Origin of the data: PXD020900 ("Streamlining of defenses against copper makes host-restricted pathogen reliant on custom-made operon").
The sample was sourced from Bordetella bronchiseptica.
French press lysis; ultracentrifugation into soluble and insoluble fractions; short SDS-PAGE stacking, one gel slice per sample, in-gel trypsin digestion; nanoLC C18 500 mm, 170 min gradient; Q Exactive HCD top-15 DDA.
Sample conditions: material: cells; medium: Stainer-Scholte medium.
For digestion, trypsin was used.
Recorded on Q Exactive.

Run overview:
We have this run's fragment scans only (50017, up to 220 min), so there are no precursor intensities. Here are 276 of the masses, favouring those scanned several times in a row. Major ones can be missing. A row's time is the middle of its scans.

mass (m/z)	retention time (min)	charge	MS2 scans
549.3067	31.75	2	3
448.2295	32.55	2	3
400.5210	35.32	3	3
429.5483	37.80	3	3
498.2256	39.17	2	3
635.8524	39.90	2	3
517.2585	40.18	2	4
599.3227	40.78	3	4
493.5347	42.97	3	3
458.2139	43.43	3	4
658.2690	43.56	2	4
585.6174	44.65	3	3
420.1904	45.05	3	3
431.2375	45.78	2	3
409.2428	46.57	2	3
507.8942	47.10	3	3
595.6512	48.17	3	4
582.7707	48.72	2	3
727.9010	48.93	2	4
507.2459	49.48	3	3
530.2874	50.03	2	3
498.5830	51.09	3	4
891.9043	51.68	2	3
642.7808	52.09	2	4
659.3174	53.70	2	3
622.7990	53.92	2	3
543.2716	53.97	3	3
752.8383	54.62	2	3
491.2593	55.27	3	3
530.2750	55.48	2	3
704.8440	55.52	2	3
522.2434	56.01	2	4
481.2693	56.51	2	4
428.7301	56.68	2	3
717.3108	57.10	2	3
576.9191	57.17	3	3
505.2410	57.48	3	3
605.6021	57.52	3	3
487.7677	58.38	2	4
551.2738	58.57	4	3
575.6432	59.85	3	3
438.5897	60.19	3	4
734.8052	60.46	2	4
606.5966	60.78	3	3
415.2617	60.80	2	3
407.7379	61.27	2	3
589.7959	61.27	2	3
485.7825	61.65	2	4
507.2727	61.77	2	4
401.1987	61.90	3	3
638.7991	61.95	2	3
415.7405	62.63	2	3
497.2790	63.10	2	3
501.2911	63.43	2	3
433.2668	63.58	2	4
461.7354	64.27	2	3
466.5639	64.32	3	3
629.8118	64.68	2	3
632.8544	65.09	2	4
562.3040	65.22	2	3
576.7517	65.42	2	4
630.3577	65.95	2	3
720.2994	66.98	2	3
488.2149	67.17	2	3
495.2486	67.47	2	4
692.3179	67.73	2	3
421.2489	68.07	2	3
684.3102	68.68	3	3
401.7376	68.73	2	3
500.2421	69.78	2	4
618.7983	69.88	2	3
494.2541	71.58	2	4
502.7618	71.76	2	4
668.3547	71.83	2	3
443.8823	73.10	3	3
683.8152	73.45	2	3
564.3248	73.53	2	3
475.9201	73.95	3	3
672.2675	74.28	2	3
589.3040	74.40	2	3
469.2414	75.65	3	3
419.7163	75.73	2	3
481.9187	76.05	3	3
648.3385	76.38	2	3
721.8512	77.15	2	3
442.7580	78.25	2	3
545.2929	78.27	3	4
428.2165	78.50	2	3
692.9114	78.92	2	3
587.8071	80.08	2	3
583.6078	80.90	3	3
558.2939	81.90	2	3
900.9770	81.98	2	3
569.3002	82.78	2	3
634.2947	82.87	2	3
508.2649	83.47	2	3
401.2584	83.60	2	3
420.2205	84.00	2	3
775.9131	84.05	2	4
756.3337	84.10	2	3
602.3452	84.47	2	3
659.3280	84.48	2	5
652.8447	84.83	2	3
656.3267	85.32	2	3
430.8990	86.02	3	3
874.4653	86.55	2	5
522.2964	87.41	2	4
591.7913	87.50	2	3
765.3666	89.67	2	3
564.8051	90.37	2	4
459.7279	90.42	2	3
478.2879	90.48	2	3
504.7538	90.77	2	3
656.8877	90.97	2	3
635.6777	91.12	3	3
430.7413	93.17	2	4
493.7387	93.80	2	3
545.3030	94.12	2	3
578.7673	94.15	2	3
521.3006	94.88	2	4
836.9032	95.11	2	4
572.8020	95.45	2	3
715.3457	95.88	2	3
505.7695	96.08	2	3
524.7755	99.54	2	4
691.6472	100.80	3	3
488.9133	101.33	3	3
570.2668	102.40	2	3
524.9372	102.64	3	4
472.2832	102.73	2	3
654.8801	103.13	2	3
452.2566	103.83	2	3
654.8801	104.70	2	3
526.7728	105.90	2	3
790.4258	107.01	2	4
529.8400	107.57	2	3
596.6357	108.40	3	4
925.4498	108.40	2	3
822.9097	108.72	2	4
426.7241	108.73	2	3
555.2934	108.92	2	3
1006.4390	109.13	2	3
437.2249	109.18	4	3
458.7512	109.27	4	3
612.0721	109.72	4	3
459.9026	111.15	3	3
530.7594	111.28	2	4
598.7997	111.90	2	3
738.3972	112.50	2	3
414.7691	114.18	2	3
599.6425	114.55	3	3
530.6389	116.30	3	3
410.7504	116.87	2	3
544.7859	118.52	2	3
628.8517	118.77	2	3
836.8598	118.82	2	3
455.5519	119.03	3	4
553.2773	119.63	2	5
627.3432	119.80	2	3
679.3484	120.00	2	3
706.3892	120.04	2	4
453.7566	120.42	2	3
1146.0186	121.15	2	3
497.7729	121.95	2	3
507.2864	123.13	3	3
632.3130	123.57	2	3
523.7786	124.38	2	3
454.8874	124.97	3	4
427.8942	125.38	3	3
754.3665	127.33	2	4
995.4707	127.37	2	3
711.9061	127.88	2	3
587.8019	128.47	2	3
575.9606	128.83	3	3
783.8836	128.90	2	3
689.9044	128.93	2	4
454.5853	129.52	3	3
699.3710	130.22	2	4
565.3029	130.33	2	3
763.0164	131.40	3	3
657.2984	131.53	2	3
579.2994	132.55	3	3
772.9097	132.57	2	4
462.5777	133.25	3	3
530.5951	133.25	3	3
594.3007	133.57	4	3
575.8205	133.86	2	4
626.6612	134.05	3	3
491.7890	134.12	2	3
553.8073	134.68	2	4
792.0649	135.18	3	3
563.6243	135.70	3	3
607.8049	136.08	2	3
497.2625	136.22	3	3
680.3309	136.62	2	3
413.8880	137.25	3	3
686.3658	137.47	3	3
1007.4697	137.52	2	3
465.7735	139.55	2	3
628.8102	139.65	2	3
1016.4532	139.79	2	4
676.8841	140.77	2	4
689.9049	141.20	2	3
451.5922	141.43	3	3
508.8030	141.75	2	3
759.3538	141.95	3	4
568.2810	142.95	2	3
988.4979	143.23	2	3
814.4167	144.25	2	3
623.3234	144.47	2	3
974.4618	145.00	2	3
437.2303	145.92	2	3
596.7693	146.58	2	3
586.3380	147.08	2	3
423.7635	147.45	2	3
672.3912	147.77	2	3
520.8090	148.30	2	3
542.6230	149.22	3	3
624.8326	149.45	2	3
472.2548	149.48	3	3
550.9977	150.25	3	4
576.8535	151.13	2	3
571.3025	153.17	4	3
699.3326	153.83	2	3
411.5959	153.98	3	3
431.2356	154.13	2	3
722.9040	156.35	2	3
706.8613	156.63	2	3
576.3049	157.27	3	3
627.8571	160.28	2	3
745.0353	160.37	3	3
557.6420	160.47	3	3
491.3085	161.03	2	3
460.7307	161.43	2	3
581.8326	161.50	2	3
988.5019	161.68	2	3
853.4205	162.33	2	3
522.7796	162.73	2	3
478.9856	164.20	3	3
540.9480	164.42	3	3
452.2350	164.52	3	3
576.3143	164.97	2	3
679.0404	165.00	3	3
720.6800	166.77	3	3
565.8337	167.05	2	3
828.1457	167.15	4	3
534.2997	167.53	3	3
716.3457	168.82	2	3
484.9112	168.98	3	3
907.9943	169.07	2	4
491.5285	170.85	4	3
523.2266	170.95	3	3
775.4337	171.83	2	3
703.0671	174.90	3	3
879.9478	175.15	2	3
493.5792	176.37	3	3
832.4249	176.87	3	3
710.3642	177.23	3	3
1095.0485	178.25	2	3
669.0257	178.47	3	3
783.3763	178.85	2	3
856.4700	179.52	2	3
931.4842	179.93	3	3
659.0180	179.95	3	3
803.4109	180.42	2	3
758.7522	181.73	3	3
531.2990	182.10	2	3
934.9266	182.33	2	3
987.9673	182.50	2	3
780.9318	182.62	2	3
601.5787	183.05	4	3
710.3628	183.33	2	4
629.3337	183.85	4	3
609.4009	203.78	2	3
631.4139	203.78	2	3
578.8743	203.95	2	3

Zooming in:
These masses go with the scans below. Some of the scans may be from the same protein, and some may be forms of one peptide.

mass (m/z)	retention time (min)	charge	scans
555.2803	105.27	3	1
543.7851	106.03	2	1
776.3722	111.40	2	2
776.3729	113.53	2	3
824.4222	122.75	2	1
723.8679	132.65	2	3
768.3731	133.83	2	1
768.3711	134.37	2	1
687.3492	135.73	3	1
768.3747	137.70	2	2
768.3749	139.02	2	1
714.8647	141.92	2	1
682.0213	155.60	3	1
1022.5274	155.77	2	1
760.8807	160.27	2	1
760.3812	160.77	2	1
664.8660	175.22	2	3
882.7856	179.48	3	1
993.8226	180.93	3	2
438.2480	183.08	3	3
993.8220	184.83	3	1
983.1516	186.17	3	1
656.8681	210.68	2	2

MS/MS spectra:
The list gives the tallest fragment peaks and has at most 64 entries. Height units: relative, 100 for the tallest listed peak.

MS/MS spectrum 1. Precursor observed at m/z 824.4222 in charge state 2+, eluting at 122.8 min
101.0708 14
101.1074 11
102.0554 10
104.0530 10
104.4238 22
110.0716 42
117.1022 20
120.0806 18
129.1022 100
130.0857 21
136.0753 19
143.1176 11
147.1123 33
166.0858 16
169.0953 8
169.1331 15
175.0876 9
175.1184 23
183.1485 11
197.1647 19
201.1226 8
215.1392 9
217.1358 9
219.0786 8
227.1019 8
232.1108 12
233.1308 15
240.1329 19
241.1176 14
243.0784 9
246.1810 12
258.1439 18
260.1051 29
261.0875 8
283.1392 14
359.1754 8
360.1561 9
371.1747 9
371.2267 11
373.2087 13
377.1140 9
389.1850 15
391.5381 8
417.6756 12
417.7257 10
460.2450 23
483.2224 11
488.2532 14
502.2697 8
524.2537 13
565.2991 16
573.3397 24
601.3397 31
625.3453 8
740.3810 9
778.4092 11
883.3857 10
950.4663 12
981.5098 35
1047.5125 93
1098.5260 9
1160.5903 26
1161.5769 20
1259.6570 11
Call: KEMVLPGDNVSMTVK - confident, 99%
Matched peaks: [(147.1123, "y1"), (246.1810, "y2"), (565.2991, "y5"), (778.4092, "y7"), (950.4663, "y9"), (1047.5125, "y10"), (524.2537, "y10^2"), (1160.5903, "y11"), (1259.6570, "y12"), (258.1439, "b2"), (389.1850, "b3"), (488.2532, "b4"), (601.3397, "b5"), (129.1022, "y1-H2O"), (130.0857, "y1-NH3"), (240.1329, "b2-H2O"), (241.1176, "b2-NH3"), (371.1747, "b3-H2O"), (101.1074, "a1"), (573.3397, "a5"), (360.1561, "int EMV"), (102.0554, "Imm-E"), (104.0530, "Imm-M")]

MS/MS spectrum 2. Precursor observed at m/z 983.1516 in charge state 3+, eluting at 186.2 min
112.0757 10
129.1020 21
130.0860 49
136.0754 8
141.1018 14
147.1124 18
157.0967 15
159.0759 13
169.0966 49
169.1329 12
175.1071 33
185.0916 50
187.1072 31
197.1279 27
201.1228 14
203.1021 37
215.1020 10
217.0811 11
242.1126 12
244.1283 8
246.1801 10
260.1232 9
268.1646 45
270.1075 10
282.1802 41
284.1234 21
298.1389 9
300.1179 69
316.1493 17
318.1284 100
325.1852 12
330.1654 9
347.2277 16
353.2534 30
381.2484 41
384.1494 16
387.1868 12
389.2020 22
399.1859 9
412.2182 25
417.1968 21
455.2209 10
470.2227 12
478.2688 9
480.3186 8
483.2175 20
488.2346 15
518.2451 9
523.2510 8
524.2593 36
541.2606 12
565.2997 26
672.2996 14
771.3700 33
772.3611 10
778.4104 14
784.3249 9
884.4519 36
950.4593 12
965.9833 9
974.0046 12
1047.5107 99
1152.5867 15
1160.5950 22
Relative to scan 1, the neutral mass is about 1299.60 Da heavier. Shared peaks include that scan's y1, y2, y5, y7, y9, y10, y10^2 and y11.
Call: TTDVTGTIDLPADKEMVLPGDNVSMTVK - fairly confident, 90%
Matched peaks: [(147.1124, "y1"), (246.1801, "y2"), (347.2277, "y3"), (478.2688, "y4"), (565.2997, "y5"), (778.4104, "y7"), (950.4593, "y9"), (1047.5107, "y10"), (524.2593, "y10^2"), (1160.5950, "y11"), (965.9833, "y18^2"), (203.1021, "b2"), (318.1284, "b3"), (417.1968, "b4"), (518.2451, "b5"), (129.1020, "y1-H2O"), (130.0860, "y1-NH3"), (185.0916, "b2-H2O"), (300.1179, "b3-H2O"), (399.1859, "b4-H2O"), (175.1071, "a2"), (389.2020, "a4"), (141.1018, "int PA-CO"), (159.0759, "int TG"), (169.0966, "int PA"), (187.1072, "int VS"), (201.1228, "int VT"), (215.1020, "int DV"), (217.0811, "int TD"), (242.1126, "int TGT-H2O"), (244.1283, "int DK"), (260.1232, "int TGT"), (268.1646, "int LPG"), (270.1075, "int PGD"), (282.1802, "int LPA"), (284.1234, "int PAD"), (298.1389, "int TDV-H2O"), (316.1493, "int TDV"), (330.1654, "int TID"), (384.1494, "int PGDN"), (387.1868, "int GTID"), (412.2182, "int PADK"), (483.2175, "int PGDNV"), (541.2606, "int PADKE"), (672.2996, "int PADKEM")]

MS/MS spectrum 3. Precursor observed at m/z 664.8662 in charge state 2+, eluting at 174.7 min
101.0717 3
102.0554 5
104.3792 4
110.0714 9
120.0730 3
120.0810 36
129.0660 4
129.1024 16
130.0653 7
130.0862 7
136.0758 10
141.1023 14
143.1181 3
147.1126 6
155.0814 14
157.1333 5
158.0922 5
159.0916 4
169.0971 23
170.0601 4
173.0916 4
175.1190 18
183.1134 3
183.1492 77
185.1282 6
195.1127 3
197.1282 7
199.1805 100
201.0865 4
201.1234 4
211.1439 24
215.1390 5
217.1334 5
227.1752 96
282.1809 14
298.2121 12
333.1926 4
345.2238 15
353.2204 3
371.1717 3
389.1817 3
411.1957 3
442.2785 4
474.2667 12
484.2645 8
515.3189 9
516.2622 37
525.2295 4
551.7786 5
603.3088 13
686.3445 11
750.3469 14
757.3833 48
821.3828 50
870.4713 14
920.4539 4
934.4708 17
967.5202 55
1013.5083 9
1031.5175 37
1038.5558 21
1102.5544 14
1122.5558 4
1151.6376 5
Call: LLAPIAM(ox)EEGLR - confident, 99%
Matched peaks: [(175.1190, "y1"), (345.2238, "y3"), (474.2667, "y4"), (603.3088, "y5"), (750.3469, "y6"), (821.3828, "y7"), (411.1957, "y7^2"), (934.4708, "y8"), (1031.5175, "y9"), (516.2622, "y9^2"), (1102.5544, "y10"), (551.7786, "y10^2"), (227.1752, "b2"), (298.2121, "b3"), (158.0922, "y1-NH3"), (686.3445, "y6-CH4SO"), (757.3833, "y7-CH4SO"), (870.4713, "y8-CH4SO"), (967.5202, "y9-CH4SO"), (1013.5083, "y9-H2O"), (484.2645, "y9-CH4SO^2"), (1038.5558, "y10-CH4SO"), (1151.6376, "y11-CH4SO"), (199.1805, "a2"), (141.1023, "int AP-CO"), (157.1333, "int LA-CO"), (169.0971, "int AP"), (183.1492, "int PI-CO"), (185.1282, "int LA"), (211.1439, "int PI"), (282.1809, "int LAP"), (353.2204, "int APIA"), (102.0554, "Imm-E")]

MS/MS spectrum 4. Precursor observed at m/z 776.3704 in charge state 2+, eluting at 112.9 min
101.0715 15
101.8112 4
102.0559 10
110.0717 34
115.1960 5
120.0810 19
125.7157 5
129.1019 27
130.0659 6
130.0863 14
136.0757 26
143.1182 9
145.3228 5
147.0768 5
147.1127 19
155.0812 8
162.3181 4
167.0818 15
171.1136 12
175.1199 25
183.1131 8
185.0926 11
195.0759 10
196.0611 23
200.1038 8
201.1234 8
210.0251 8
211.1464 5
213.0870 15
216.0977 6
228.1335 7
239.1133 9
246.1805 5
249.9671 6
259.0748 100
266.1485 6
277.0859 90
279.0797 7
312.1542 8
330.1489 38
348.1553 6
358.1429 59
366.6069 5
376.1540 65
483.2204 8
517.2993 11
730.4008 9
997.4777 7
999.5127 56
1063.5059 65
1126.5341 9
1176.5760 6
Call: EM(ox)VLPGDNVSM(ox)TVK - fairly confident, 90%
Matched peaks: [(147.1127, "y1"), (246.1805, "y2"), (1063.5059, "y10"), (277.0859, "b2"), (376.1540, "b3"), (129.1019, "y1-H2O"), (130.0863, "y1-NH3"), (517.2993, "y5-CH4SO"), (999.5127, "y10-CH4SO"), (213.0870, "b2-CH4SO"), (259.0748, "b2-H2O"), (312.1542, "b3-CH4SO"), (358.1429, "b3-H2O"), (102.0559, "a1"), (348.1553, "a3"), (155.0812, "int PG"), (183.1131, "int TV-H2O"), (201.1234, "int TV"), (483.2204, "int PGDNV")]

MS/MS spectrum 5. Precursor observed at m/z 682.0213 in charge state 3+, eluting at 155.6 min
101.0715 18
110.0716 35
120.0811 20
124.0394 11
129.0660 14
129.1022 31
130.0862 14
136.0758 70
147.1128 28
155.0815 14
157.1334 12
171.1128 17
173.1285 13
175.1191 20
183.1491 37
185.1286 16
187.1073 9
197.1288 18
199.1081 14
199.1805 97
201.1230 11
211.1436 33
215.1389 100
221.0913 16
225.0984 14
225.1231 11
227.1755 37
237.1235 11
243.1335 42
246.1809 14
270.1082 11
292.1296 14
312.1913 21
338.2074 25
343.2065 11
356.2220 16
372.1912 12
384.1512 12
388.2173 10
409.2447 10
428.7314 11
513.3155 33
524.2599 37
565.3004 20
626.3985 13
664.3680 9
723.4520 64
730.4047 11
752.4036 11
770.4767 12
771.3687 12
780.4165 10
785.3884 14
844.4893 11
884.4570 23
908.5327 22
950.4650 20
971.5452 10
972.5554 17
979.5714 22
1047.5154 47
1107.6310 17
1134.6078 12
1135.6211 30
Compared with scan 1, the neutral mass is about 396.21 Da heavier. Shared peaks include scan 1's y1, y2, y5, y9, y10 and y10^2. Moved by the same mass: that scan's b3 to 785.3884 (b7 here), b4 to 884.4570 (b8 here).
Call: LPADKEMVLPGDNVSMTVK - confident, 99%
Matched peaks: [(147.1128, "y1"), (246.1809, "y2"), (565.3004, "y5"), (664.3680, "y6"), (950.4650, "y9"), (1047.5154, "y10"), (524.2599, "y10^2"), (211.1436, "b2"), (785.3884, "b7"), (884.4570, "b8"), (129.1022, "y1-H2O"), (130.0862, "y1-NH3"), (183.1491, "a2"), (270.1082, "int PGD"), (384.1512, "int PGDN")]

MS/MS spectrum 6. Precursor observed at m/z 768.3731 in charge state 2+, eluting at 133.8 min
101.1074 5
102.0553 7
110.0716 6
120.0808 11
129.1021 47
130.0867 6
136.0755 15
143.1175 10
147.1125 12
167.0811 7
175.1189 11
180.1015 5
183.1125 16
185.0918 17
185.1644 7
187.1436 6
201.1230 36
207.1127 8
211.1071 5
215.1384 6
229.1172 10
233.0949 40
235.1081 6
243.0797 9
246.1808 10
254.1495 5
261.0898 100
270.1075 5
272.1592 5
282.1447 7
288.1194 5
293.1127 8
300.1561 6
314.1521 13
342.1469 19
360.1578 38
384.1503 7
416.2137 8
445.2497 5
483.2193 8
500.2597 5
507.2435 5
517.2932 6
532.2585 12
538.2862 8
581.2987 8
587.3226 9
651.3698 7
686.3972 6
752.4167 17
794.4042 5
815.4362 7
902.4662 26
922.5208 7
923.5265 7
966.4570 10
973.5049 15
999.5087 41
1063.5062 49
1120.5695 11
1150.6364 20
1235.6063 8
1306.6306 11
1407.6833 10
Relative to scan 4, the neutral mass is about 15.99 Da lighter. The peaks in common include scan 4's y1, y2 and y10. Moved by the same mass: that scan's b2 to 261.0898, b3 to 360.1578.
Call: EMVLPGDNVSM(ox)TVK - confident, 99%
Matched peaks: [(147.1125, "y1"), (246.1808, "y2"), (581.2987, "y5"), (794.4042, "y7"), (966.4570, "y9"), (1063.5062, "y10"), (532.2585, "y10^2"), (261.0898, "b2"), (360.1578, "b3"), (129.1021, "y1-H2O"), (130.0867, "y1-NH3"), (517.2932, "y5-CH4SO"), (999.5087, "y10-CH4SO"), (500.2597, "y10-CH4SO^2"), (243.0797, "b2-H2O"), (342.1469, "b3-H2O"), (102.0553, "a1"), (233.0949, "a2"), (270.1075, "int PGD"), (384.1503, "int PGDN"), (483.2193, "int PGDNV"), (101.1074, "Imm-K")]
Likely interfering peptide: KTADFASEVAAAAAGR [z=2] - y1 175.1189, b4 416.2137, y5 445.2497, y7 587.3226, y8 686.3972, y9 815.4362, y10 902.4662, y11 973.5049, y12 1120.5695, y13 1235.6063, y14 1306.6306, y15 1407.6833

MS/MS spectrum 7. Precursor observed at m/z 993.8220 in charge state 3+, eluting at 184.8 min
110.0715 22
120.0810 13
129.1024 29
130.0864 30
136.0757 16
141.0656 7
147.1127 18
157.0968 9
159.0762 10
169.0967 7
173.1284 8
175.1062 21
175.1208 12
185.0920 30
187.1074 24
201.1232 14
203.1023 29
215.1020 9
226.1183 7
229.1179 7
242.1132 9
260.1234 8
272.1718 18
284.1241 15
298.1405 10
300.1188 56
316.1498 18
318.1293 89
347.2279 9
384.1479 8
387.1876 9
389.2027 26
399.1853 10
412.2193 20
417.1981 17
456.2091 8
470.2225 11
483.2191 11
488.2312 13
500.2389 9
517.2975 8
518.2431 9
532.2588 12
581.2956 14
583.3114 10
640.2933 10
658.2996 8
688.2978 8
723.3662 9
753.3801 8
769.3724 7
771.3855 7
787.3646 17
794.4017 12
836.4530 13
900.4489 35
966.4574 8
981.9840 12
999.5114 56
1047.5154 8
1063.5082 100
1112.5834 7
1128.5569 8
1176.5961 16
Against scan 2, this peptide measures about 32.01 Da heavier. Shared peaks include that scan's b2, b3, b4, b5, y1 and y3. Shifted by that mass, divided by the ion's charge: that scan's y18^2 to 981.9840.
Call: TTDVTGTIDLPADKEM(ox)VLPGDNVSM(ox)TVK - fairly confident, 90%
Matched peaks: [(147.1127, "y1"), (347.2279, "y3"), (581.2956, "y5"), (794.4017, "y7"), (966.4574, "y9"), (1063.5082, "y10"), (532.2588, "y10^2"), (1176.5961, "y11"), (981.9840, "y18^2"), (203.1023, "b2"), (318.1293, "b3"), (417.1981, "b4"), (518.2431, "b5"), (129.1024, "y1-H2O"), (130.0864, "y1-NH3"), (517.2975, "y5-CH4SO"), (185.0920, "b2-H2O"), (300.1188, "b3-H2O"), (399.1853, "b4-H2O"), (500.2389, "b5-H2O"), (658.2996, "b7-H2O"), (771.3855, "b8-H2O"), (999.5114, "b10-H2O"), (175.1062, "a2"), (389.2027, "a4"), (141.0656, "int TG-H2O"), (159.0762, "int TG"), (169.0967, "int PA"), (173.1284, "int VT-CO"), (187.1074, "int VS"), (201.1232, "int VT"), (215.1020, "int DV"), (229.1179, "int ID"), (242.1132, "int TGT-H2O"), (260.1234, "int TGT"), (284.1241, "int PAD"), (298.1405, "int TDV-H2O"), (316.1498, "int TDV"), (384.1479, "int PGDN"), (387.1876, "int GTID"), (412.2193, "int PADK"), (483.2191, "int PGDNV"), (688.2978, "int PADKEM(ox)")]

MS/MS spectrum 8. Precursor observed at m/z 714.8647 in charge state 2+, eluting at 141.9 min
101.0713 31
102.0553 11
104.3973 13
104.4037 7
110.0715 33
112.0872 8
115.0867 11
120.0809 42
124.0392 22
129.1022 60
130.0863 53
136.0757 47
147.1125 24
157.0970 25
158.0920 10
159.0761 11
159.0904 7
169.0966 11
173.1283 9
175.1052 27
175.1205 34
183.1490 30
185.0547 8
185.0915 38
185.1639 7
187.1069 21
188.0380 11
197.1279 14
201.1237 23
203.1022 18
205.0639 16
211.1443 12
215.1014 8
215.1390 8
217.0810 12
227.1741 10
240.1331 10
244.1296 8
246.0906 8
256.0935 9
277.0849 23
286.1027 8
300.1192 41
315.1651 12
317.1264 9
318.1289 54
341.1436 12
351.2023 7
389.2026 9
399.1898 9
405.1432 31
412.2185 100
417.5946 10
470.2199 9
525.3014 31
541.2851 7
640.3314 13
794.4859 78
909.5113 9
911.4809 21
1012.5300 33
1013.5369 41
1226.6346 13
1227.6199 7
Relative to scan 2, this peptide measures about 1518.72 Da lighter. The peaks in common include scan 2's b2, b3 and y1.
Call: TTDVTGTIDLPAD(-h2o)K - fairly confident, 90%
Matched peaks: [(147.1125, "y1"), (244.1296, "y2"), (315.1651, "y3"), (412.2185, "y4"), (525.3014, "y5"), (640.3314, "y6"), (911.4809, "y9"), (1012.5300, "y10"), (1226.6346, "y12"), (203.1022, "b2"), (318.1289, "b3"), (129.1022, "y1-H2O"), (130.0863, "y1-NH3"), (185.0915, "b2-H2O"), (300.1192, "b3-H2O"), (399.1898, "b4-H2O"), (175.1052, "a2"), (1013.5369, "y10 13C")]

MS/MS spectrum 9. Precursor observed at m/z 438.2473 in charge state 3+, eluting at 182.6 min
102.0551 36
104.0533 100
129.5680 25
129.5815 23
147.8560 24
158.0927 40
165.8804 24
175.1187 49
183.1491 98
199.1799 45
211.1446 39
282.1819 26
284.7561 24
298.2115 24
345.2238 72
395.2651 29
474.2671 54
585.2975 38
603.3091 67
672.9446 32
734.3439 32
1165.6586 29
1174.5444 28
Relative to scan 3, this peptide measures about 16.00 Da lighter. The peaks in common include scan 3's b3, y1, y3, y4 and y5. Shifted by that mass: that scan's y6 to 734.3439.
Call: LLAPIAMEEGLR - confident, 99%
Matched peaks: [(175.1187, "y1"), (345.2238, "y3"), (474.2671, "y4"), (603.3091, "y5"), (734.3439, "y6"), (298.2115, "b3"), (395.2651, "b4"), (158.0927, "y1-NH3"), (585.2975, "y5-H2O"), (199.1799, "a2"), (183.1491, "int PI-CO"), (211.1446, "int PI"), (282.1819, "int LAP"), (102.0551, "Imm-E"), (104.0533, "Imm-M")]

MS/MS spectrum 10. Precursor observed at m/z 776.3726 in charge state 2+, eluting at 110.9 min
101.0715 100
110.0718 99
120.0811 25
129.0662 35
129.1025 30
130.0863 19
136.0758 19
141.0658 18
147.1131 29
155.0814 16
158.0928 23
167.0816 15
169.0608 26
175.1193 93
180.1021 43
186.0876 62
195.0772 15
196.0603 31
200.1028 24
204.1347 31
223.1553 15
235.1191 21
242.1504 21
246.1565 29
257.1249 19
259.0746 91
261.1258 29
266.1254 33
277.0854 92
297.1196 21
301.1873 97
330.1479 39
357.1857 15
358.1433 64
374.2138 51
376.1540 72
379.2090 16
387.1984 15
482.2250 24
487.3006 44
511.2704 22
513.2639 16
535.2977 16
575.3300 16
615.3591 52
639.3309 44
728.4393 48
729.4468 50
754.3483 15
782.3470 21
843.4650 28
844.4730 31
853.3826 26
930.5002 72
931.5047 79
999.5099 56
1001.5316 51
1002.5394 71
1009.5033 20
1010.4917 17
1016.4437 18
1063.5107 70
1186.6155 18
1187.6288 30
Same precursor as scan 4, but 2 min earlier. Recurring here: scan 4's b2, b3, y1 and y10.
Call: EM(ox)VLPGDNVSM(ox)TVK - fairly confident, 90%
Matched peaks: [(147.1131, "y1"), (1063.5107, "y10"), (277.0854, "b2"), (376.1540, "b3"), (129.1025, "y1-H2O"), (130.0863, "y1-NH3"), (999.5099, "y10-CH4SO"), (259.0746, "b2-H2O"), (358.1433, "b3-H2O")]

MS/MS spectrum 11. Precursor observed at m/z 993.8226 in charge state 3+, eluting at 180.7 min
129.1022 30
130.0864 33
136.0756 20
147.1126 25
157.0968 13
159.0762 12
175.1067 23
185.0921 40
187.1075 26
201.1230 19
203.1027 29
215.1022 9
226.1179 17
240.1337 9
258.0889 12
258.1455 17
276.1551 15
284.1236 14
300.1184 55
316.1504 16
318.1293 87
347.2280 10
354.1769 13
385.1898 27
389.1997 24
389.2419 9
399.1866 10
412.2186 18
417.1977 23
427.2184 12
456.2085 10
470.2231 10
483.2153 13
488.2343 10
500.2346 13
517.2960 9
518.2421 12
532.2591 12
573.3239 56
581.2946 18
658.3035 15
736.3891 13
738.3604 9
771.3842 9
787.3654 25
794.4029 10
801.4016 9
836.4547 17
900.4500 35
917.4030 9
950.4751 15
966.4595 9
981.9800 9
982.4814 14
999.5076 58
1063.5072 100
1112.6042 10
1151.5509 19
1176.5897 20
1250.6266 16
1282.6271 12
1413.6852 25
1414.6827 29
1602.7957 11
Same precursor as scan 7, but 4 min earlier. The peaks in common include scan 7's y3, y5, y7, y9, y10, y10^2, y11 and y18^2.
Call: TTDVTGTIDLPADKEM(ox)VLPGDNVSM(ox)TVK - fairly confident, 90%
Matched peaks: [(147.1126, "y1"), (347.2280, "y3"), (581.2946, "y5"), (794.4029, "y7"), (966.4595, "y9"), (1063.5072, "y10"), (532.2591, "y10^2"), (1176.5897, "y11"), (981.9800, "y18^2"), (203.1027, "b2"), (318.1293, "b3"), (417.1977, "b4"), (518.2421, "b5"), (129.1022, "y1-H2O"), (130.0864, "y1-NH3"), (517.2960, "y5-CH4SO"), (185.0921, "b2-H2O"), (300.1184, "b3-H2O"), (399.1866, "b4-H2O"), (500.2346, "b5-H2O"), (658.3035, "b7-H2O"), (771.3842, "b8-H2O"), (999.5076, "b10-H2O"), (1282.6271, "b13-H2O"), (950.4751, "b18-NH3^2"), (175.1067, "a2"), (389.1997, "a4"), (159.0762, "int TG"), (187.1075, "int VS"), (201.1230, "int VT"), (215.1022, "int DV"), (240.1337, "int KE-H2O"), (258.1455, "int KE"), (284.1236, "int PAD"), (316.1504, "int TDV"), (412.2186, "int PADK"), (483.2153, "int PGDNV"), (982.4814, "y18^2 13C")]

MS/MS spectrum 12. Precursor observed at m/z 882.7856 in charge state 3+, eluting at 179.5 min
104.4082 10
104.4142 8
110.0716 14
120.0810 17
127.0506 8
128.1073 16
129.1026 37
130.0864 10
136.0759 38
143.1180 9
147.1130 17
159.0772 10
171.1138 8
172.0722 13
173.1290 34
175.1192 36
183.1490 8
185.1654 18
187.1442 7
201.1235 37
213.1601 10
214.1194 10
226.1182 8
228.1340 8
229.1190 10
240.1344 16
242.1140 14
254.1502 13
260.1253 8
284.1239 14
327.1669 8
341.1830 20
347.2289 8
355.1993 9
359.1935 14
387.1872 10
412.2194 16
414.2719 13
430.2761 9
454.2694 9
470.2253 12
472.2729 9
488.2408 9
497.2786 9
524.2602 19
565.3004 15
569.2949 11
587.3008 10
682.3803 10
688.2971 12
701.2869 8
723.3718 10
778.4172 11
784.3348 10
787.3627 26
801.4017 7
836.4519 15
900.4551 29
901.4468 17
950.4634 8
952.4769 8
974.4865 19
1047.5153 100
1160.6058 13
Relative to scan 2, this peptide measures about 301.10 Da lighter. Recurring here: scan 2's y1, y3, y5, y7, y9, y10, y10^2 and y11.
Call: VTGTIDLPADKEM(ox)VLPGDNVSMTVK - fairly confident, 90%
Matched peaks: [(147.1130, "y1"), (347.2289, "y3"), (565.3004, "y5"), (778.4172, "y7"), (950.4634, "y9"), (1047.5153, "y10"), (524.2602, "y10^2"), (1160.6058, "y11"), (201.1235, "b2"), (359.1935, "b4"), (472.2729, "b5"), (587.3008, "b6"), (129.1026, "y1-H2O"), (130.0864, "y1-NH3"), (240.1344, "b3-H2O"), (341.1830, "b4-H2O"), (454.2694, "b5-H2O"), (569.2949, "b6-H2O"), (682.3803, "b7-H2O"), (173.1290, "a2"), (242.1140, "int TGT-H2O"), (260.1253, "int TGT"), (284.1239, "int PAD"), (387.1872, "int GTID"), (412.2194, "int PADK"), (688.2971, "int PADKEM(ox)")]

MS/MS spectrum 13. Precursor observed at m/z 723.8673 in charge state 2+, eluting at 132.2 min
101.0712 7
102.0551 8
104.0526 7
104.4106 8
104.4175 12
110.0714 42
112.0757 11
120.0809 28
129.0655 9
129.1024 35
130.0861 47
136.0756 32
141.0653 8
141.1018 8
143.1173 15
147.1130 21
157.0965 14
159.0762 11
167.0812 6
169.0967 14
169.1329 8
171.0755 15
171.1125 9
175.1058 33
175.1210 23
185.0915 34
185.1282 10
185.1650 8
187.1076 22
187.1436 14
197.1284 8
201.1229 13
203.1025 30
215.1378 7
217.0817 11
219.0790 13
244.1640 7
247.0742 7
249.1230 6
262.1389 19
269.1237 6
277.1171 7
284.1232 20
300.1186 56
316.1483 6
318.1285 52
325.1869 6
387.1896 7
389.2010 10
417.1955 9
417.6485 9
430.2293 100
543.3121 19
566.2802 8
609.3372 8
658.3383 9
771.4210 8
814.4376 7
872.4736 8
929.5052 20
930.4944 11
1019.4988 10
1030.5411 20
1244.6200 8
Against scan 8, the neutral mass is about 18.01 Da heavier. The peaks in common include that scan's b2, b3 and y1. Moved by the same mass: scan 8's y2 to 262.1389, y4 to 430.2293, y5 to 543.3121, y6 to 658.3383, y9 to 929.5052.
Call: TTDVTGTIDLPADK - confident, 99%
Matched peaks: [(147.1130, "y1"), (262.1389, "y2"), (430.2293, "y4"), (543.3121, "y5"), (658.3383, "y6"), (771.4210, "y7"), (872.4736, "y8"), (929.5052, "y9"), (1030.5411, "y10"), (1244.6200, "y12"), (203.1025, "b2"), (318.1285, "b3"), (417.1955, "b4"), (129.1024, "y1-H2O"), (130.0861, "y1-NH3"), (316.1483, "y3-NH3"), (185.0915, "b2-H2O"), (300.1186, "b3-H2O"), (175.1058, "a2"), (389.2010, "a4"), (141.0653, "int TG-H2O"), (141.1018, "int PA-CO"), (159.0762, "int TG"), (169.0967, "int PA"), (187.1436, "int TI-CO"), (197.1284, "int TI-H2O"), (201.1229, "int VT"), (215.1378, "int TI"), (217.0817, "int TD"), (284.1232, "int PAD")]

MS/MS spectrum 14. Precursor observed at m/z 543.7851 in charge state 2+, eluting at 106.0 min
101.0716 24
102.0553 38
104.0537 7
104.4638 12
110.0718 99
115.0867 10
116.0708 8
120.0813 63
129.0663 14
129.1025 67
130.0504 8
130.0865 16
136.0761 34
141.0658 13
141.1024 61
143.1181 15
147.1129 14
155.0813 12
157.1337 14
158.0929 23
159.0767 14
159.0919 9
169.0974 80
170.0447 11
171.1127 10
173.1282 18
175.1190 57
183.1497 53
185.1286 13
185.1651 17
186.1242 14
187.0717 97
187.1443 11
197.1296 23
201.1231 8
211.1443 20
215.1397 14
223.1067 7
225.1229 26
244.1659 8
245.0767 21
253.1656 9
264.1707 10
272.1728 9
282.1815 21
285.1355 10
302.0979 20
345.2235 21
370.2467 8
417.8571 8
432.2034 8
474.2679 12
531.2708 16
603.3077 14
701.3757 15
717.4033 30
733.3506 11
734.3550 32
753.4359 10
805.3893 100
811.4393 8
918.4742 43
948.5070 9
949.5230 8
Compared with scan 9, the neutral mass is about 226.16 Da lighter. The peaks in common include that scan's y1, y3, y4, y5 and y6. Moved by the same mass: scan 9's b4 to 169.0974 (b2 here).
Call: APIAMEEGLR - confident, 99%
Matched peaks: [(175.1190, "y1"), (345.2235, "y3"), (474.2679, "y4"), (603.3077, "y5"), (734.3550, "y6"), (805.3893, "y7"), (918.4742, "y8"), (169.0974, "b2"), (282.1815, "b3"), (158.0929, "y1-NH3"), (264.1707, "b3-H2O"), (141.1024, "a2"), (102.0553, "Imm-E"), (104.0537, "Imm-M")]

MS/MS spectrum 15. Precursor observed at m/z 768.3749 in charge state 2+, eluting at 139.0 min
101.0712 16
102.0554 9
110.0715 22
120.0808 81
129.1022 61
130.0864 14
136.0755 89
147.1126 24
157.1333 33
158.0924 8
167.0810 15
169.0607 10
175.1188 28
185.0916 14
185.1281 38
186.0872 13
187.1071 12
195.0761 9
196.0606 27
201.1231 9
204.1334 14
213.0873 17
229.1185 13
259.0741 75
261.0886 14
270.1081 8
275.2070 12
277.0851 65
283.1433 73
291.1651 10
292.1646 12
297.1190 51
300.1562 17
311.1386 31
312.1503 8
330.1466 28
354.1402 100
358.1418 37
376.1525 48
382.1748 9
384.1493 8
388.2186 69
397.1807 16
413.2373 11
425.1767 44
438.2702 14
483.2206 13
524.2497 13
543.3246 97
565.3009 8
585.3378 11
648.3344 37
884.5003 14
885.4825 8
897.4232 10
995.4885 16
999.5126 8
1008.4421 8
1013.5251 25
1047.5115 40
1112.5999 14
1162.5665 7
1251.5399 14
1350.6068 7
Against scan 4, this peptide measures about 15.99 Da lighter. The peaks in common include that scan's b2, b3 and y1. Shifted by that mass: scan 4's y10 to 1047.5115.
Call: EM(ox)VLPGDNVSMTVK - fairly confident, 90%
Matched peaks: [(147.1126, "y1"), (565.3009, "y5"), (1047.5115, "y10"), (277.0851, "b2"), (376.1525, "b3"), (129.1022, "y1-H2O"), (130.0864, "y1-NH3"), (213.0873, "b2-CH4SO"), (259.0741, "b2-H2O"), (358.1418, "b3-H2O"), (102.0554, "a1")]

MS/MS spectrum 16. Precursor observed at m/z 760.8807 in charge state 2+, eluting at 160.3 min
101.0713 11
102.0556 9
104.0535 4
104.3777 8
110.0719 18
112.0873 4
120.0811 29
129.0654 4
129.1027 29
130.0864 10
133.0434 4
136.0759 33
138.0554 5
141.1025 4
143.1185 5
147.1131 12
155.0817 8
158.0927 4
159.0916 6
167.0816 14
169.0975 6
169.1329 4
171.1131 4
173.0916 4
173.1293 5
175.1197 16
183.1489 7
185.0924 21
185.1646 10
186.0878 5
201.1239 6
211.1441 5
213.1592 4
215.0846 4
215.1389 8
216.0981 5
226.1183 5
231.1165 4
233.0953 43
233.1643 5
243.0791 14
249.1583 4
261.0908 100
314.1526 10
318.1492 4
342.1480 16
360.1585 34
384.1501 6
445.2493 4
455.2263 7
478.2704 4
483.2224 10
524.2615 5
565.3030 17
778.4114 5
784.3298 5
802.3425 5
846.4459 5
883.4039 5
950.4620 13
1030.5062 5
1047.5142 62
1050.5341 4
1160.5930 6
Call: EMVLPGDNVSMTVK via the M+1 peak - confident, 99%
Matched peaks: [(147.1131, "y1"), (478.2704, "y4"), (565.3030, "y5"), (778.4114, "y7"), (950.4620, "y9"), (1047.5142, "y10"), (524.2615, "y10^2"), (1160.5930, "y11"), (261.0908, "b2"), (360.1585, "b3"), (129.1027, "y1-H2O"), (130.0864, "y1-NH3"), (243.0791, "b2-H2O"), (342.1480, "b3-H2O"), (102.0556, "a1"), (233.0953, "a2"), (155.0817, "int PG"), (173.1293, "int TV-CO"), (183.1489, "int LP-CO"), (185.1646, "int VL-CO"), (201.1239, "int TV"), (211.1441, "int LP"), (213.1592, "int VL"), (231.1165, "int MV"), (318.1492, "int VSM"), (384.1501, "int PGDN"), (483.2224, "int PGDNV"), (104.0535, "Imm-M")]

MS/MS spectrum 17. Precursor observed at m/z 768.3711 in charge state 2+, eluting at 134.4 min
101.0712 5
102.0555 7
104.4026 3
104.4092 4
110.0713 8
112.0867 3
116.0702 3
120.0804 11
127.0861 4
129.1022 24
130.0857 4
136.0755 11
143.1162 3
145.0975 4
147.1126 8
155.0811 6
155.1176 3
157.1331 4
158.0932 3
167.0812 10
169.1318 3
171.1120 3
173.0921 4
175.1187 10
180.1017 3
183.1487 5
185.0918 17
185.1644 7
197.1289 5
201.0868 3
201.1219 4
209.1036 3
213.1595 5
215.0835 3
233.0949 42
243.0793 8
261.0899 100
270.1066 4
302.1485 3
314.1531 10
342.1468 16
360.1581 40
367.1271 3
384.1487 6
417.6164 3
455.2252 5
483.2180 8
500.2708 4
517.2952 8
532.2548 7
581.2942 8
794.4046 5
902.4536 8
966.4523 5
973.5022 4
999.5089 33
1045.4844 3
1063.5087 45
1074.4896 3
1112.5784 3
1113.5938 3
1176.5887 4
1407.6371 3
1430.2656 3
The same precursor as scan 6. The peaks in common include that scan's b2, b3, y1, y5, y7, y9, y10 and y10^2.
Call: EMVLPGDNVSM(ox)TVK - fairly confident, 90%
Matched peaks: [(147.1126, "y1"), (581.2942, "y5"), (794.4046, "y7"), (966.4523, "y9"), (1063.5087, "y10"), (532.2548, "y10^2"), (1176.5887, "y11"), (261.0899, "b2"), (360.1581, "b3"), (129.1022, "y1-H2O"), (130.0857, "y1-NH3"), (517.2952, "y5-CH4SO"), (902.4536, "y9-CH4SO"), (999.5089, "y10-CH4SO"), (243.0793, "b2-H2O"), (342.1468, "b3-H2O"), (102.0555, "a1"), (233.0949, "a2"), (127.0861, "int PG-CO"), (155.0811, "int PG"), (185.1644, "int VL-CO"), (201.1219, "int TV"), (213.1595, "int VL"), (270.1066, "int PGD"), (384.1487, "int PGDN"), (483.2180, "int PGDNV")]

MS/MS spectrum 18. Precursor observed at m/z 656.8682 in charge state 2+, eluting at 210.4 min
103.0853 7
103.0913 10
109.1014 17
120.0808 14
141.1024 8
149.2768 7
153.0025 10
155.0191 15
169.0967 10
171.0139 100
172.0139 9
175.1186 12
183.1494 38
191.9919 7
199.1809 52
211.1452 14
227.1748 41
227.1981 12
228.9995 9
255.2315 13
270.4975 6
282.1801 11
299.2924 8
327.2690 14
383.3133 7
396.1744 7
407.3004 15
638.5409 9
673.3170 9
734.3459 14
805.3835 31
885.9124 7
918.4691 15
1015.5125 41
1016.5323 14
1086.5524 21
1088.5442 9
Against scan 3, the neutral mass is about 16.00 Da lighter. Recurring here: scan 3's b2 and y1. Moved by the same mass: scan 3's y6 to 734.3459, y7 to 805.3835, y8 to 918.4691, y9 to 1015.5125, y10 to 1086.5524.
Call: LLAPIAMEEGLR - confident, 99%
Matched peaks: [(175.1186, "y1"), (734.3459, "y6"), (805.3835, "y7"), (918.4691, "y8"), (1015.5125, "y9"), (1086.5524, "y10"), (227.1748, "b2"), (199.1809, "a2"), (282.1801, "int LAP")]

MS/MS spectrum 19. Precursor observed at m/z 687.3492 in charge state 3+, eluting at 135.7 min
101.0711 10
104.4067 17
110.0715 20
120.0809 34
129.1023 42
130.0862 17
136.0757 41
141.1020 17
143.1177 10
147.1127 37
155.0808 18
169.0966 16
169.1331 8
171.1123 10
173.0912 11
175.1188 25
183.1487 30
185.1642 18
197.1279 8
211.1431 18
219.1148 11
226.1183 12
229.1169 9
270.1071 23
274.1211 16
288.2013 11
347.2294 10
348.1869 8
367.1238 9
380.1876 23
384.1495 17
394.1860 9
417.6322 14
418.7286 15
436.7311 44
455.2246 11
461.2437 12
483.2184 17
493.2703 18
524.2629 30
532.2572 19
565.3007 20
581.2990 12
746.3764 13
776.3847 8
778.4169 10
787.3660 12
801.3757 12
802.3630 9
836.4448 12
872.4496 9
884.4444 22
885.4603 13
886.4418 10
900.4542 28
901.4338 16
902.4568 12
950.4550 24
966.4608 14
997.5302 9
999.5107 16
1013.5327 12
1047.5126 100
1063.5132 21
Relative to scan 5, the neutral mass is about 15.98 Da heavier. The peaks in common include scan 5's b2, y1, y5, y9, y10 and y10^2. Shifted by that mass: that scan's b7 to 801.3757, b8 to 900.4542.
Call: LPADKEM(ox)VLPGDNVSMTVK - confident, 99%
Matched peaks: [(147.1127, "y1"), (347.2294, "y3"), (565.3007, "y5"), (778.4169, "y7"), (950.4550, "y9"), (1047.5126, "y10"), (524.2629, "y10^2"), (211.1431, "b2"), (801.3757, "b7"), (900.4542, "b8"), (1013.5327, "b9"), (129.1023, "y1-H2O"), (130.0862, "y1-NH3"), (461.2437, "y4-NH3"), (836.4448, "b8-CH4SO"), (183.1487, "a2"), (872.4496, "a8"), (270.1071, "int PGD"), (384.1495, "int PGDN"), (483.2184, "int PGDNV")]

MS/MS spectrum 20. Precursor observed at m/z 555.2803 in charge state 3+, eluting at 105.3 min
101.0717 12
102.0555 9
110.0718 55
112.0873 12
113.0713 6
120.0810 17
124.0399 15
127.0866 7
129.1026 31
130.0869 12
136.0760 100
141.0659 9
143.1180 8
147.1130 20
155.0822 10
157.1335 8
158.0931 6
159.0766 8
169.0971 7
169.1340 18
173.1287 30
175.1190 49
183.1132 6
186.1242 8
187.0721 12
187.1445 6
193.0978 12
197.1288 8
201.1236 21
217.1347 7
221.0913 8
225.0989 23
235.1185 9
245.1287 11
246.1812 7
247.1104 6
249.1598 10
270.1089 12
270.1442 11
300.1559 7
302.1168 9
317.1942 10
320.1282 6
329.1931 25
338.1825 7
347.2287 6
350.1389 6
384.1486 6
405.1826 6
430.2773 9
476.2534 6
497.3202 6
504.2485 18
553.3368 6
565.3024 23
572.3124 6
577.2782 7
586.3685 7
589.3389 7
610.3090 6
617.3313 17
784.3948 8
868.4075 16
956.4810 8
Compared with scan 1, the neutral mass is about 15.99 Da heavier. Shared peaks include scan 1's y1, y2 and y5. Moved by the same mass: that scan's b3 to 405.1826, b4 to 504.2485, b5 to 617.3313.
Call: KEM(ox)VLPGDNVSMTVK - fairly confident, 85% / none of these - doubtful, 15%
Matched peaks: [(147.1130, "y1"), (246.1812, "y2"), (347.2287, "y3"), (565.3024, "y5"), (405.1826, "b3"), (504.2485, "b4"), (617.3313, "b5"), (129.1026, "y1-H2O"), (130.0869, "y1-NH3"), (553.3368, "b5-CH4SO"), (476.2534, "a4"), (589.3389, "a5"), (102.0555, "Imm-E")]

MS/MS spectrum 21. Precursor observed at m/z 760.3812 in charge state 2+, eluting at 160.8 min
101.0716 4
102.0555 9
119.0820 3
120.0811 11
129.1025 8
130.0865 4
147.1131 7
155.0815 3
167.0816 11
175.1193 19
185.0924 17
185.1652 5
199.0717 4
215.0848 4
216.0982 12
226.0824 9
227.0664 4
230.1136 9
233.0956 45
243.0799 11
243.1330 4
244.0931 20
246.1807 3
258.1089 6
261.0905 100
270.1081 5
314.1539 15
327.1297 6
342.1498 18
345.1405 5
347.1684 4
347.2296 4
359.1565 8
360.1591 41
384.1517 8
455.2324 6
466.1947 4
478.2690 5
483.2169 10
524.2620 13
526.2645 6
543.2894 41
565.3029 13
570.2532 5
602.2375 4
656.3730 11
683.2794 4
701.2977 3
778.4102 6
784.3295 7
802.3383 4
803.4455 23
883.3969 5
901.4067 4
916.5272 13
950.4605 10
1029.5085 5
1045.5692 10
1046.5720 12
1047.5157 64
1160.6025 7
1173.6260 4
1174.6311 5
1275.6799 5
Relative to scan 17, the neutral mass is about 15.98 Da lighter. The peaks in common include that scan's b2, b3 and y1. Shifted by that mass, divided by the ion's charge: that scan's y5 to 565.3029, y7 to 778.4102, y9 to 950.4605, y10 to 1047.5157, y10^2 to 524.2620.
Call: EMVLPGDNVSMTVK - confident, 99%
Matched peaks: [(147.1131, "y1"), (246.1807, "y2"), (347.2296, "y3"), (478.2690, "y4"), (565.3029, "y5"), (778.4102, "y7"), (950.4605, "y9"), (1047.5157, "y10"), (524.2620, "y10^2"), (1160.6025, "y11"), (261.0905, "b2"), (360.1591, "b3"), (129.1025, "y1-H2O"), (130.0865, "y1-NH3"), (1029.5085, "y10-H2O"), (243.0799, "b2-H2O"), (342.1498, "b3-H2O"), (455.2324, "b4-H2O"), (102.0555, "a1"), (233.0956, "a2"), (155.0815, "int PG"), (270.1081, "int PGD"), (384.1517, "int PGDN"), (483.2169, "int PGDNV"), (570.2532, "int PGDNVS")]
Likely interfering peptide: NETQEIFIPVGDR [z=2] - y1 175.1193, b2 244.0931, b3 345.1405, y3 347.1684, y5 543.2894, y6 656.3730, y7 803.4455, y8 916.5272, y9 1045.5692, y10 1173.6260

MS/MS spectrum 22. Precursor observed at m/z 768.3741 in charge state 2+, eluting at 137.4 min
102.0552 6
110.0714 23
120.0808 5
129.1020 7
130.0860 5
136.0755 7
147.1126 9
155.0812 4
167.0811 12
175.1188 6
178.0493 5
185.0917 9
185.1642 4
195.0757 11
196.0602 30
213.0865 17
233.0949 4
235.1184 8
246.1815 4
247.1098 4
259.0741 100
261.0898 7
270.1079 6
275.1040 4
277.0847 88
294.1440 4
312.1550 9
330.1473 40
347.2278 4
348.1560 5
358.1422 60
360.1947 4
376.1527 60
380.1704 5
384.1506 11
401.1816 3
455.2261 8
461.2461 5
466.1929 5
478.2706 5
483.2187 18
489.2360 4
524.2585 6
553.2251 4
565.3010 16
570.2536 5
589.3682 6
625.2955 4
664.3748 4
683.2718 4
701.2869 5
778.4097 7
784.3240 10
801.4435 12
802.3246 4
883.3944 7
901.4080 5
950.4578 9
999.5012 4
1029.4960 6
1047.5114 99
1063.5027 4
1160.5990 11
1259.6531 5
Same precursor as scan 15, but 2 min earlier. Recurring here: scan 15's b2, b3, y1, y5 and y10.
Call: EM(ox)VLPGDNVSMTVK - confident, 99%
Matched peaks: [(147.1126, "y1"), (246.1815, "y2"), (347.2278, "y3"), (478.2706, "y4"), (565.3010, "y5"), (664.3748, "y6"), (778.4097, "y7"), (950.4578, "y9"), (1047.5114, "y10"), (524.2585, "y10^2"), (1160.5990, "y11"), (1259.6531, "y12"), (277.0847, "b2"), (376.1527, "b3"), (489.2360, "b4"), (129.1020, "y1-H2O"), (130.0860, "y1-NH3"), (461.2461, "y4-NH3"), (1029.4960, "y10-H2O"), (213.0865, "b2-CH4SO"), (259.0741, "b2-H2O"), (312.1550, "b3-CH4SO"), (358.1422, "b3-H2O"), (625.2955, "b6-H2O"), (102.0552, "a1"), (348.1560, "a3"), (155.0812, "int PG"), (233.0949, "int MT"), (247.1098, "int M(ox)V"), (270.1079, "int PGD"), (360.1947, "int M(ox)VL"), (384.1506, "int PGDN"), (483.2187, "int PGDNV"), (570.2536, "int PGDNVS")]

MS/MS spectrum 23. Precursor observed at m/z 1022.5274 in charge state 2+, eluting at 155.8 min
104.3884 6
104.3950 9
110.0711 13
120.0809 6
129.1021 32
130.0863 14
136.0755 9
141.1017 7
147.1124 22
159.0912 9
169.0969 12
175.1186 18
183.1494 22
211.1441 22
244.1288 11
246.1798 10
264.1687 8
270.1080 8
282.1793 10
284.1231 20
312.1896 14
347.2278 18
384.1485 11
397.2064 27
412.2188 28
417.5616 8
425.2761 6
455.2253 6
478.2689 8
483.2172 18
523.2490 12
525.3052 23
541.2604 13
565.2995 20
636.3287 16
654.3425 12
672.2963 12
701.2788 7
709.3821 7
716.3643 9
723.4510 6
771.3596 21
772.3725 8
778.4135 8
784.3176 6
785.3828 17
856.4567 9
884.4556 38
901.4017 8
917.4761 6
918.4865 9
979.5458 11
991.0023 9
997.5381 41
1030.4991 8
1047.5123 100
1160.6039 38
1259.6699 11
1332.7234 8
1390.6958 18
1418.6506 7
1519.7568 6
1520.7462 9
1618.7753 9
Same neutral mass as scan 5, in a different charge state and at about the same time. Recurring here: that scan's b2, b7, b8, y1, y2, y5 and y10.
Call: LPADKEMVLPGDNVSMTVK - confident, 99%
Matched peaks: [(147.1124, "y1"), (246.1798, "y2"), (347.2278, "y3"), (478.2689, "y4"), (565.2995, "y5"), (778.4135, "y7"), (1047.5123, "y10"), (1160.6039, "y11"), (1259.6699, "y12"), (1390.6958, "y13"), (1519.7568, "y14"), (211.1441, "b2"), (282.1793, "b3"), (397.2064, "b4"), (525.3052, "b5"), (654.3425, "b6"), (785.3828, "b7"), (884.4556, "b8"), (997.5381, "b9"), (129.1021, "y1-H2O"), (130.0863, "y1-NH3"), (1030.4991, "y10-NH3"), (264.1687, "b3-H2O"), (636.3287, "b6-H2O"), (979.5458, "b9-H2O"), (183.1494, "a2"), (856.4567, "a8"), (141.1017, "int PA-CO"), (169.0969, "int PA"), (244.1288, "int DK"), (270.1080, "int PGD"), (284.1231, "int PAD"), (384.1485, "int PGDN"), (412.2188, "int PADK"), (483.2172, "int PGDNV"), (541.2604, "int PADKE"), (672.2963, "int PADKEM")]

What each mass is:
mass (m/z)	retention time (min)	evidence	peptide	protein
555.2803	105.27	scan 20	KEM(ox)VLPGDNVSMTVK	tuf1
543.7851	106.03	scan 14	APIAMEEGLR	tuf1
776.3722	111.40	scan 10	EM(ox)VLPGDNVSM(ox)TVK	tuf1
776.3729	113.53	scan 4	EM(ox)VLPGDNVSM(ox)TVK	tuf1
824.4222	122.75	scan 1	KEMVLPGDNVSMTVK	tuf1
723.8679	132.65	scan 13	TTDVTGTIDLPADK	tuf1
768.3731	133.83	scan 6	EMVLPGDNVSM(ox)TVK	tuf1
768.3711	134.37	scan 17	EMVLPGDNVSM(ox)TVK	tuf1
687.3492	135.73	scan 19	LPADKEM(ox)VLPGDNVSMTVK	tuf1
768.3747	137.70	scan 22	EM(ox)VLPGDNVSMTVK	tuf1
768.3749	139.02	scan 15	EM(ox)VLPGDNVSMTVK	tuf1
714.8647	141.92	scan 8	TTDVTGTIDLPAD(-h2o)K	tuf1
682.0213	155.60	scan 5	LPADKEMVLPGDNVSMTVK	tuf1
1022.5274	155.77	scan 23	LPADKEMVLPGDNVSMTVK	tuf1
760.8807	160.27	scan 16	EMVLPGDNVSMTVK via the M+1 peak	tuf1
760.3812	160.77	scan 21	EMVLPGDNVSMTVK	tuf1
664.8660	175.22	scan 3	LLAPIAM(ox)EEGLR	tuf1
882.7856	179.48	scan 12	VTGTIDLPADKEM(ox)VLPGDNVSMTVK	tuf1
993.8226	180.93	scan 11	TTDVTGTIDLPADKEM(ox)VLPGDNVSM(ox)TVK	tuf1
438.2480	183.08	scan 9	LLAPIAMEEGLR	tuf1
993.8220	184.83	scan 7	TTDVTGTIDLPADKEM(ox)VLPGDNVSM(ox)TVK	tuf1
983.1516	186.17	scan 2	TTDVTGTIDLPADKEMVLPGDNVSMTVK	tuf1
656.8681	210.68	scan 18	LLAPIAMEEGLR	tuf1

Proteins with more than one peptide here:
- Scans 1, 2, 3, 4, 5, 6, 7, 8, 9, 10, 11, 12, 13, 14, 15, 16, 17, 18, 19, 20, 21, 22 and 23: 8 peptides of Elongation factor Tu (tuf1, Q79G84). These scans cover residues 337-376 of its 396 residues.